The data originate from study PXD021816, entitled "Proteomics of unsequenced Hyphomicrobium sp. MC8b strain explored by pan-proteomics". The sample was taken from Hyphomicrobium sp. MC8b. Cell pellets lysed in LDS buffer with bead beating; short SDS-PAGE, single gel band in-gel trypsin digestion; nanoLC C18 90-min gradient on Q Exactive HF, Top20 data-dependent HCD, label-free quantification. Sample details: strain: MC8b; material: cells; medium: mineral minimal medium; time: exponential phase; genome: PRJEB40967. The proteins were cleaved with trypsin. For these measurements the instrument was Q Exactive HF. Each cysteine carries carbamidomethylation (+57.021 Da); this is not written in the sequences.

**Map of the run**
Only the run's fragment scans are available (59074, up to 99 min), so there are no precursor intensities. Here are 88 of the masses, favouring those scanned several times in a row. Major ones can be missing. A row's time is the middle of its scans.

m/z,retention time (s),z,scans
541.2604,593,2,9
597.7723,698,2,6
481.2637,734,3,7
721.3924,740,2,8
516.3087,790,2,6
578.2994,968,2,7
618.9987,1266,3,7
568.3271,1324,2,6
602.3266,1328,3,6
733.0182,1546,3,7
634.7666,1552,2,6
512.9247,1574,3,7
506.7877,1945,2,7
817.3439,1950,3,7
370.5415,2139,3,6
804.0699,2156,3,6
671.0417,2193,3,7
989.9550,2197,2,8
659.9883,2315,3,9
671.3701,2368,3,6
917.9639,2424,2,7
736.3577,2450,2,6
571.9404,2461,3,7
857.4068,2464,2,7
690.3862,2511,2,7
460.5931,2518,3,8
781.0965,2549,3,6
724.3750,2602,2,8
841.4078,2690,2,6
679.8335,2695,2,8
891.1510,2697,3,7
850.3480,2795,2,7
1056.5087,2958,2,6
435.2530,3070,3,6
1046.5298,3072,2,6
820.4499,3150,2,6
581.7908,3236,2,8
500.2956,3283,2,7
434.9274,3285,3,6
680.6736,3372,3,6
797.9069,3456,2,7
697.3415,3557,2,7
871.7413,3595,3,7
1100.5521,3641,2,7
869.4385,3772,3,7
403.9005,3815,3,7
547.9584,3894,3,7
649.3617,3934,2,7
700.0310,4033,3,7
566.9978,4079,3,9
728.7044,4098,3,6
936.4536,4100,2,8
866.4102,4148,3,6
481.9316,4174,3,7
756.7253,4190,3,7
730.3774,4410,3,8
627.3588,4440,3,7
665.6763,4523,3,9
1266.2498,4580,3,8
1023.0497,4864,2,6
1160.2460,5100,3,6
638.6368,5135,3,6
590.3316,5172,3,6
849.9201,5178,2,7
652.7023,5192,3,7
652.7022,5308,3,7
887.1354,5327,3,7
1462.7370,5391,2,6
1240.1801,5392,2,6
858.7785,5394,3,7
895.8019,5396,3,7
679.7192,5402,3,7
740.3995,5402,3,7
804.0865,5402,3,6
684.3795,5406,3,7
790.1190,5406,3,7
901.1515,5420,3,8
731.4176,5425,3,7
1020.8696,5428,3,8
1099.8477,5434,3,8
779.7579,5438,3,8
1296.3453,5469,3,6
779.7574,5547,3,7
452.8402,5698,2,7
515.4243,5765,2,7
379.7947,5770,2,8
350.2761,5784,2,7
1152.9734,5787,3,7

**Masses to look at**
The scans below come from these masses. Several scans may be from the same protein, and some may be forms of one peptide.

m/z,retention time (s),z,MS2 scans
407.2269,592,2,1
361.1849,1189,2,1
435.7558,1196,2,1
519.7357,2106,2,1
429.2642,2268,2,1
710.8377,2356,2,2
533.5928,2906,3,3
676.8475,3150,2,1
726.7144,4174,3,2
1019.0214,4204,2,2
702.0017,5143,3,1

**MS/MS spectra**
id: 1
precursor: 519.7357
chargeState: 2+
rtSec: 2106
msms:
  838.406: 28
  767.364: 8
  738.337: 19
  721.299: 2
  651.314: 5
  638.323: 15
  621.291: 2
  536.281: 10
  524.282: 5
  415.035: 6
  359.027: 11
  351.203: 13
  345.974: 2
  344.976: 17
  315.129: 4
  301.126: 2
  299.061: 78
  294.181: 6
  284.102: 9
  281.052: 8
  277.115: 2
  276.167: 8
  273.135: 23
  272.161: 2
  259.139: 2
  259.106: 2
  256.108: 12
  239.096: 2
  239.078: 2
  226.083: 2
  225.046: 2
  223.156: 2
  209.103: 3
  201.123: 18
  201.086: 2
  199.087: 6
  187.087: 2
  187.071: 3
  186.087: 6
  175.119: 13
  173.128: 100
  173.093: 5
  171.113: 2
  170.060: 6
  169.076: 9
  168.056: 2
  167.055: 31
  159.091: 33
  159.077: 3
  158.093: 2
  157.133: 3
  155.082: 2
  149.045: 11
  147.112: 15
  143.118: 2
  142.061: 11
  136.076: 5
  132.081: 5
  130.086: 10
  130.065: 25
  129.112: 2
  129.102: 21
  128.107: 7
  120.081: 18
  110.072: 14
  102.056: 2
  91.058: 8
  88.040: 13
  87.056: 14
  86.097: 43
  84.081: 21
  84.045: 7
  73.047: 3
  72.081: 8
Labelled peaks: 147.112 is y(1); 294.181 is y(2); 351.203 is y(3); 536.281 is y(5); 651.314 is y(6); 738.337 is y(7); 301.126 is b(2); 129.102 is y(1)-H2O; 130.086 is y(1)-NH3; 284.102 is b(2)-NH3; 87.056 is a(1); 273.135 is a(2); 84.045 is imm(Q-NH3); 84.081 is imm(K-NH3); 88.040 is imm(D); 120.081 is imm(F); 159.091 is imm(W)
Peptide call: NWSDGQGFK (99%)

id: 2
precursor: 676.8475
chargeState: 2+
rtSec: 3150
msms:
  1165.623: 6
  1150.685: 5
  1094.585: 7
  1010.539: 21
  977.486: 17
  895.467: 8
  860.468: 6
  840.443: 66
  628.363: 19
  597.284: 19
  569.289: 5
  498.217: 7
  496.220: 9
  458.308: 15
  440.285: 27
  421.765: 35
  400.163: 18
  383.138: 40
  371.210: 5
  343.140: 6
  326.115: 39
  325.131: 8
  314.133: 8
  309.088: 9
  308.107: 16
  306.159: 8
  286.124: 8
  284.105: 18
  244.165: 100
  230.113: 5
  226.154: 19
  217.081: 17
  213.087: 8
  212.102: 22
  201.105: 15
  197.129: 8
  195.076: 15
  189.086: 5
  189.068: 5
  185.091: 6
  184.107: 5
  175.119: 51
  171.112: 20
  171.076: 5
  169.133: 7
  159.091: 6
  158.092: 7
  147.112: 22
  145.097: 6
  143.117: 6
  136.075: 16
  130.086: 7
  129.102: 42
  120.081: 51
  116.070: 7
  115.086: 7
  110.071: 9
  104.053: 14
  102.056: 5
Labelled peaks: 147.112 is y(1); 244.165 is y(2); 440.285 is y(4); 628.363 is y(6); 840.443 is y(8); 1010.539 is y(10); 212.102 is b(2); 343.140 is b(3); 400.163 is b(4); 129.102 is y(1)-H2O; 130.086 is y(1)-NH3; 226.154 is y(2)-H2O; 195.076 is b(2)-NH3; 325.131 is b(3)-H2O; 326.115 is b(3)-NH3; 383.138 is b(4)-NH3; 496.220 is b(5)-NH3; 184.107 is a(2); 143.117 is internal GL-CO; 169.133 is internal PV-CO; 171.076 is internal TS-H2O; 171.112 is internal GL; 185.091 is internal SP; 189.068 is internal MG; 189.086 is internal TS; 197.129 is internal PV; 213.087 is internal PD; 217.081 is internal DT; 314.133 is internal PDT; 498.217 is internal PDTSP; 597.284 is internal PDTSPV; 104.053 is imm(M)
Peptide call: NPMGLPDTSPVPK (99%)

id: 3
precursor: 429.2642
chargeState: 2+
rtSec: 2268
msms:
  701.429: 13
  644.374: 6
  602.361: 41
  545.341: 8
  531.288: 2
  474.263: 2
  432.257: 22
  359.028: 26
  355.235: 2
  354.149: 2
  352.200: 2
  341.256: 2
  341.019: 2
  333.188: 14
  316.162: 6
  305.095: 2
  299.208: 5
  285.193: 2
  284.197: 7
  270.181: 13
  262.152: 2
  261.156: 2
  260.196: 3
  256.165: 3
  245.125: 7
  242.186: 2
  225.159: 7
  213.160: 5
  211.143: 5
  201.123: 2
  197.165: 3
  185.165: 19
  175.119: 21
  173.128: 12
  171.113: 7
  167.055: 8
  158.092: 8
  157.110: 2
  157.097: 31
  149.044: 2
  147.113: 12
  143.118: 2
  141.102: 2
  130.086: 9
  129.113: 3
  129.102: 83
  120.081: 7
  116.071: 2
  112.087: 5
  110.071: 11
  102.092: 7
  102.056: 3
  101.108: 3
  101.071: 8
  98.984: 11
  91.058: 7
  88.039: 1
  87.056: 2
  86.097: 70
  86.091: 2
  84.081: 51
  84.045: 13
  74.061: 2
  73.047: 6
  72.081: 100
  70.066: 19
Labelled peaks: 175.119 is y(1); 262.152 is y(2); 333.188 is y(3); 432.257 is y(4); 545.341 is y(5); 602.361 is y(6); 701.429 is y(7); 157.097 is b(2); 256.165 is b(3); 157.110 is y(1)-H2O; 158.092 is y(1)-NH3; 245.125 is y(2)-NH3; 316.162 is y(3)-NH3; 129.102 is a(2); 143.118 is internal GL-CO; 171.113 is internal GL; 185.165 is internal LV-CO; 213.160 is internal LV; 270.181 is internal VGL; 284.197 is internal LVA; 72.081 is imm(V); 86.097 is imm(L/I); 112.087 is imm(R-NH3); 129.113 is imm(R)
Peptide call: GVVGLVASR (99%)

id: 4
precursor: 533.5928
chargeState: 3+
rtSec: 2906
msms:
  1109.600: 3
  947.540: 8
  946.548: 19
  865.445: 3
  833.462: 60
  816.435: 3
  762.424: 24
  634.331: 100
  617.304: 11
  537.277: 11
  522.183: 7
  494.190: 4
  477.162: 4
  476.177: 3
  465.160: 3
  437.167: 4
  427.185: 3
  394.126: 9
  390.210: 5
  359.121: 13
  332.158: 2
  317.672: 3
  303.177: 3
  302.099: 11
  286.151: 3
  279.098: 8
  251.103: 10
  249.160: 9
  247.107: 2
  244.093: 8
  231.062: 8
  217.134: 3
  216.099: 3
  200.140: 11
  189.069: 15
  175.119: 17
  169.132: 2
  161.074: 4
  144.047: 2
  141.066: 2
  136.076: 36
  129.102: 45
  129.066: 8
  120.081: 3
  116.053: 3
Labelled peaks: 175.119 is y(1); 303.177 is y(2); 390.210 is y(3); 537.277 is y(4); 634.331 is y(5); 317.672 is y(5)^2; 762.424 is y(6); 833.462 is y(7); 946.548 is y(8); 1109.600 is y(9); 189.069 is b(2); 286.151 is y(2)-NH3; 617.304 is y(5)-NH3; 816.435 is y(7)-NH3; 161.074 is a(2); 129.066 is internal GA; 200.140 is internal AK; 216.099 is internal SQ; 231.062 is internal DD; 244.093 is internal GAD; 251.103 is internal DY-CO; 279.098 is internal DY; 302.099 is internal ADD; 332.158 is internal PFS; 359.121 is internal GADD; 394.126 is internal DDY; 465.160 is internal ADDY; 120.081 is imm(F); 136.076 is imm(Y)
Peptide call: MGADDYIAKPFSQR (99%)

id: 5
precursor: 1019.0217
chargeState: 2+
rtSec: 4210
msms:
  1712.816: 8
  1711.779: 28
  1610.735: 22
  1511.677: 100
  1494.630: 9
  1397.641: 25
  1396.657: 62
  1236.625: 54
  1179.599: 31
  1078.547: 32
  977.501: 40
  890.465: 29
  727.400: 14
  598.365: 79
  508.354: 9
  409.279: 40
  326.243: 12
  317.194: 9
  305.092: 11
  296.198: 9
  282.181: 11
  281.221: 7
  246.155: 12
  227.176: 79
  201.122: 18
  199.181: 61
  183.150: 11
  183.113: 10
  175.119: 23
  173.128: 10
Labelled peaks: none made
Peptide call: no reliable match

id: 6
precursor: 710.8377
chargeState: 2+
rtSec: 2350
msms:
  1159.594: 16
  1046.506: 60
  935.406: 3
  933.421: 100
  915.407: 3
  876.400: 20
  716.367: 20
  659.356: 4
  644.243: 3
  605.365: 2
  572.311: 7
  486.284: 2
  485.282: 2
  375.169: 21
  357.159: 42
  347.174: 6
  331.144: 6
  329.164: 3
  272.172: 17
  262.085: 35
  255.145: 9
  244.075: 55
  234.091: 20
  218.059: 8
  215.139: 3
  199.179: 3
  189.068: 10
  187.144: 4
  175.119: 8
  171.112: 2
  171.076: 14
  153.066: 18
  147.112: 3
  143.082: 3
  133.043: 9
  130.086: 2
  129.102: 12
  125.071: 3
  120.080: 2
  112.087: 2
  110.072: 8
Labelled peaks: 175.119 is y(1); 272.172 is y(2); 485.282 is y(5); 572.311 is y(6); 716.367 is y(8); 876.400 is y(9); 933.421 is y(10); 1046.506 is y(11); 1159.594 is y(12); 262.085 is b(2); 375.169 is b(3); 255.145 is y(2)-NH3; 915.407 is y(10)-H2O; 244.075 is b(2)-H2O; 357.159 is b(3)-H2O; 133.043 is a(1); 234.091 is a(2); 347.174 is a(3); 171.112 is internal LG; 187.144 is internal TI-CO; 215.139 is internal TI; 218.059 is internal GC; 331.144 is internal LGC; 112.087 is imm(R-NH3)
Peptide call: CTILGCGSSGGVPR (99%)

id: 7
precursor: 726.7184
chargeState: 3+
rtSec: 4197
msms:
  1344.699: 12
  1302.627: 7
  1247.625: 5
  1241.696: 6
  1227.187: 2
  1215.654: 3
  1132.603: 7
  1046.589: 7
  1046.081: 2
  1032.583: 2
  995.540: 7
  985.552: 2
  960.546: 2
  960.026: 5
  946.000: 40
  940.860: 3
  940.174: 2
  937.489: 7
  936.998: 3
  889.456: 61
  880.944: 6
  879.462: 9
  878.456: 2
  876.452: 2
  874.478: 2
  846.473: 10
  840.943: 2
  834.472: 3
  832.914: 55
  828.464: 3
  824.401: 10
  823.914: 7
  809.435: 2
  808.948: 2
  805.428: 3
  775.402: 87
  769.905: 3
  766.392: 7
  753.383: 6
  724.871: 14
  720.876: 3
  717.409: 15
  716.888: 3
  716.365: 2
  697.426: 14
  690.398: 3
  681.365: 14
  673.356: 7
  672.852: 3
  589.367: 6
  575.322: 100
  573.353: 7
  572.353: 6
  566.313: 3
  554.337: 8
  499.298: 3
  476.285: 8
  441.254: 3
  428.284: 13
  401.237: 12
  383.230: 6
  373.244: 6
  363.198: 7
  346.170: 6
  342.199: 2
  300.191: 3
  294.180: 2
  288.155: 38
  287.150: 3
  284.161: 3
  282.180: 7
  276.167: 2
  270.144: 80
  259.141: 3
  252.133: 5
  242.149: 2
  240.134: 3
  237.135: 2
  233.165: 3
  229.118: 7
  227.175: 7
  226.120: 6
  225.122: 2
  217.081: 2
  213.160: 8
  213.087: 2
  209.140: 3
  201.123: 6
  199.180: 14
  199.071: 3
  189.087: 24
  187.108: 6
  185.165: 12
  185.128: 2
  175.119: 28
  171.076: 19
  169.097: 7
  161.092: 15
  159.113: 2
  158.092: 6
Labelled peaks: 175.119 is y(1); 276.167 is y(2); 363.198 is y(3); 476.285 is y(4); 589.367 is y(5); 846.473 is y(7); 575.322 is y(9)^2; 681.365 is y(11)^2; 724.871 is y(12)^2; 775.402 is y(13)^2; 832.914 is y(14)^2; 889.456 is y(15)^2; 946.000 is y(16)^2; 995.540 is y(17)^2; 189.087 is b(2); 288.155 is b(3); 401.237 is b(4); 158.092 is y(1)-NH3; 259.141 is y(2)-NH3; 346.170 is y(3)-NH3; 828.464 is y(7)-H2O; 985.552 is y(8)-NH3; 1132.603 is y(9)-NH3; 566.313 is y(9)-H2O^2; 1247.625 is y(10)-NH3; 1344.699 is y(11)-NH3; 672.852 is y(11)-NH3^2; 716.365 is y(12)-NH3^2; 766.392 is y(13)-H2O^2; 823.914 is y(14)-H2O^2; 824.401 is y(14)-NH3^2; 880.944 is y(15)-NH3^2; 936.998 is y(16)-H2O^2; 937.489 is y(16)-NH3^2; 171.076 is b(2)-H2O; 270.144 is b(3)-H2O; 383.230 is b(4)-H2O; 161.092 is a(2); 373.244 is a(4); 159.113 is internal SV-CO; 169.097 is internal SV-H2O; 185.165 is internal VL-CO; 187.108 is internal SV; 199.071 is internal DT-H2O; 199.180 is internal LI-CO; 201.123 is internal LS; 213.087 is internal PD; 213.160 is internal VL; 217.081 is internal DT; 227.175 is internal LI; 229.118 is internal ID; 242.149 is internal QI; 282.180 is internal SVL-H2O; 300.191 is internal SVL; 342.199 is internal LID
Peptide call: TSVLIDTSPDFREQILSTR (99%)

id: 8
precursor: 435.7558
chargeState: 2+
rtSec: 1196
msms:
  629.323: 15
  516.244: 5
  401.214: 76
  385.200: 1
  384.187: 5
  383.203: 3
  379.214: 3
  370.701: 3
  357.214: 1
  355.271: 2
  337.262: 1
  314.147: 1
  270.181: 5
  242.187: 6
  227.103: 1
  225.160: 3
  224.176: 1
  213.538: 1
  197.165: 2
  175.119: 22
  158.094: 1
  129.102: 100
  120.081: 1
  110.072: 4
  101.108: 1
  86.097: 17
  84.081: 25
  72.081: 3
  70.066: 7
Labelled peaks: 175.119 is y(1); 401.214 is y(3); 516.244 is y(4); 629.323 is y(5); 379.214 is y(6)^2; 242.187 is b(2); 355.271 is b(3); 158.094 is y(1)-NH3; 383.203 is y(3)-H2O; 384.187 is y(3)-NH3; 370.701 is y(6)-NH3^2; 224.176 is b(2)-H2O; 225.160 is b(2)-NH3; 337.262 is b(3)-H2O; 227.103 is internal PE; 357.214 is internal KLD; 70.066 is imm(P); 84.081 is imm(K-NH3); 86.097 is imm(L/I); 101.108 is imm(K)
Peptide call: LKLDPER (99%)

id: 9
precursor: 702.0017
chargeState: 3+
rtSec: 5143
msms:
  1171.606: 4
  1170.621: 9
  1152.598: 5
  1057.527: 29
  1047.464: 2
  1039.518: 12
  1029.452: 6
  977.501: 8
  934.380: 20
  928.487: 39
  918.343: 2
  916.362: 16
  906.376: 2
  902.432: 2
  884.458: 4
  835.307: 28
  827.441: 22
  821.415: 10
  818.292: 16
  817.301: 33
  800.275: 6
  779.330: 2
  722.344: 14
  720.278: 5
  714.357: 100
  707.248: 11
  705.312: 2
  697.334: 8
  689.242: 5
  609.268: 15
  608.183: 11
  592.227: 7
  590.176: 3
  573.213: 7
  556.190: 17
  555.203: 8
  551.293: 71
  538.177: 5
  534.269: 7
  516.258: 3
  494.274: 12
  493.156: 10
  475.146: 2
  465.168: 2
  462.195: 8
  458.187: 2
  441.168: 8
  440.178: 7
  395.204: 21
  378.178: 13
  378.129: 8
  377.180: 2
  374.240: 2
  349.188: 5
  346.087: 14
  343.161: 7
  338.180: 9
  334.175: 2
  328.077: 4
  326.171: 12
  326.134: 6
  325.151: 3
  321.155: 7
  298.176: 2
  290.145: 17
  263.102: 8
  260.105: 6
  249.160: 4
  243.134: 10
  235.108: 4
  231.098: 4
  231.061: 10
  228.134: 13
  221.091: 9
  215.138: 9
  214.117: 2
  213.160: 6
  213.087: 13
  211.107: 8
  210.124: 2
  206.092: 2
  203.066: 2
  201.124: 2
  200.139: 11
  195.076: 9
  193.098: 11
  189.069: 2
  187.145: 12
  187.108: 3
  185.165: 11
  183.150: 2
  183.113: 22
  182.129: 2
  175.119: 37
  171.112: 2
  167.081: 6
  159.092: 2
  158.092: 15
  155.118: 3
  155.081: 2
Labelled peaks: 175.119 is y(1); 338.180 is y(2); 395.204 is y(3); 494.274 is y(4); 551.293 is y(5); 714.357 is y(6); 827.441 is y(7); 928.487 is y(8); 1057.527 is y(9); 1170.621 is y(10); 228.134 is b(2); 343.161 is b(3); 458.187 is b(4); 573.213 is b(5); 720.278 is b(6); 835.307 is b(7); 934.380 is b(8); 1047.464 is b(9); 158.092 is y(1)-NH3; 321.155 is y(2)-NH3; 378.178 is y(3)-NH3; 534.269 is y(5)-NH3; 697.334 is y(6)-NH3; 1039.518 is y(9)-H2O; 1152.598 is y(10)-H2O; 210.124 is b(2)-H2O; 211.107 is b(2)-NH3; 325.151 is b(3)-H2O; 326.134 is b(3)-NH3; 440.178 is b(4)-H2O; 441.168 is b(4)-NH3; 555.203 is b(5)-H2O; 556.190 is b(5)-NH3; 817.301 is b(7)-H2O; 818.292 is b(7)-NH3; 916.362 is b(8)-H2O; 1029.452 is b(9)-H2O; 200.139 is a(2); 185.165 is internal VI-CO; 187.145 is internal TL-CO; 193.098 is internal YG-CO; 203.066 is internal DD-CO; 213.087 is internal ET-H2O; 213.160 is internal VI; 214.117 is internal GVG; 215.138 is internal TL; 221.091 is internal YG; 231.061 is internal DD; 231.098 is internal ET; 235.108 is internal DF-CO; 243.134 is internal IE; 263.102 is internal DF; 334.175 is internal LYG; 346.087 is internal DDD; 377.180 is internal YGVG; 378.129 is internal DDF; 493.156 is internal DDDF
Peptide call: QVDDDFDVIETLYGVGYR (99%)

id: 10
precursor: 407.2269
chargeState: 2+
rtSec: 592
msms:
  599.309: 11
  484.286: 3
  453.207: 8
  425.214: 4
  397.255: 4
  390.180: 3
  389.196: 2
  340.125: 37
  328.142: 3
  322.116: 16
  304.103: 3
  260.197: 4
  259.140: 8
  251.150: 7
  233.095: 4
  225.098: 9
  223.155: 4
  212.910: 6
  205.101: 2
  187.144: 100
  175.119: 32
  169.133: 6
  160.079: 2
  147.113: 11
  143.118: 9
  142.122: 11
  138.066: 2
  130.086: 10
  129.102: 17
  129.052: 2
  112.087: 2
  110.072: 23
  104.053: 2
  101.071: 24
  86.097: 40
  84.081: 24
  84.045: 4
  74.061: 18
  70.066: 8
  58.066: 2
Labelled peaks: 147.113 is y(1); 260.197 is y(2); 397.255 is y(3); 484.286 is y(4); 599.309 is y(5); 129.102 is y(1)-H2O; 130.086 is y(1)-NH3; 74.061 is a(1); 187.144 is a(2); 223.155 is internal HI-CO; 225.098 is internal SH; 251.150 is internal HI; 322.116 is internal DSH-H2O; 340.125 is internal DSH; 453.207 is internal IDSH; 84.081 is imm(K-NH3); 86.097 is imm(L/I); 110.072 is imm(H)
Peptide call: TIDSHIK (85%)

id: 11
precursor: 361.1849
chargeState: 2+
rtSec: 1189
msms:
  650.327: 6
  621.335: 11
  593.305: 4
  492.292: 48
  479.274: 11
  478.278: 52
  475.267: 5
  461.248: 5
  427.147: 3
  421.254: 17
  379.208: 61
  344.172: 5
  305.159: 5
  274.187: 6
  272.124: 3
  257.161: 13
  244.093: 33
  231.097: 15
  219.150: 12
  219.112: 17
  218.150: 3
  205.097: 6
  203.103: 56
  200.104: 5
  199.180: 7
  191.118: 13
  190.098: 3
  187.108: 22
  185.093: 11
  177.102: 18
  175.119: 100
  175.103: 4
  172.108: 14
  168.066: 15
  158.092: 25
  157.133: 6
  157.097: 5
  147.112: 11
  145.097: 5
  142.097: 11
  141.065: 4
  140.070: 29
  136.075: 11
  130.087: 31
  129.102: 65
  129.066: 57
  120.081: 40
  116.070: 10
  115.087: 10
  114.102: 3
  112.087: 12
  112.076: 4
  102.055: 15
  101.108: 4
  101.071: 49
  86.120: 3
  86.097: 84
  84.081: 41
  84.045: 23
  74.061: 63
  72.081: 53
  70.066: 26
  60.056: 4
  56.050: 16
Labelled peaks: 175.119 is y(1); 379.208 is y(3); 478.278 is y(4); 593.305 is y(5); 650.327 is y(6); 129.066 is b(2); 244.093 is b(3); 158.092 is y(1)-NH3; 305.159 is y(2)-NH3; 461.248 is y(4)-NH3; 101.071 is a(2); 272.124 is internal GDV; 72.081 is imm(V); 112.087 is imm(R-NH3); 120.081 is imm(F)
Peptide call: AGDVGFR (98%)

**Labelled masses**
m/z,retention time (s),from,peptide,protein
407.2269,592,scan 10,TIDSHIK,"Two component transcriptional regulator, winged helix family (A0A1I7MV67)"
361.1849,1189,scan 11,AGDVGFR,"Membrane fusion protein, Cu(I)/Ag(I) efflux system (A0A1I7NJU9)"
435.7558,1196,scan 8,LKLDPER,"Two component transcriptional regulator, winged helix family (A0A1I7MV67)"
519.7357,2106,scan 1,NWSDGQGFK,"Membrane fusion protein, Cu(I)/Ag(I) efflux system (A0A1I7NJU9)"
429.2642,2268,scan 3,GVVGLVASR,Single-stranded-DNA-specific exonuclease RecJ (N0BBZ0)
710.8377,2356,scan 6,CTILGCGSSGGVPR,"Phosphoribosyl 1,2-cyclic phosphate phosphodiesterase (A0A1I7NWG8)"
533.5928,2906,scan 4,MGADDYIAKPFSQR,"Two component transcriptional regulator, winged helix family (A0A1I7MV67)"
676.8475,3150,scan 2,NPMGLPDTSPVPK,"Membrane fusion protein, Cu(I)/Ag(I) efflux system (A0A1I7NJU9)"
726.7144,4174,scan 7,TSVLIDTSPDFREQILSTR,"Phosphoribosyl 1,2-cyclic phosphate phosphodiesterase (A0A1I7NWG8)"
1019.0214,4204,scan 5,no label,-
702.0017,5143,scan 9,QVDDDFDVIETLYGVGYR,"Two component transcriptional regulator, winged helix family (A0A1I7MV67)"

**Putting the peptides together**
- Scans 1, 2 and 11: 3 peptides of Membrane fusion protein, Cu(I)/Ag(I) efflux system (SAMN04488557_2454, A0A1I7NJU9, Hyphomicrobium facile). These scans cover residues 112-124 and 299-314 of its 486 residues.
- Scans 4, 8, 9 and 10: 4 peptides of Two component transcriptional regulator, winged helix family (SAMN04488557_0409, A0A1I7MV67, Hyphomicrobium facile). These scans cover residues 96-109, 143-149, 200-206 and 214-231 of its 234 residues.
- Scans 6 and 7: 2 peptides of Phosphoribosyl 1,2-cyclic phosphate phosphodiesterase (SAMN04488557_3976, A0A1I7NWG8, Hyphomicrobium facile). These scans cover residues 5-18 and 51-69 of its 265 residues.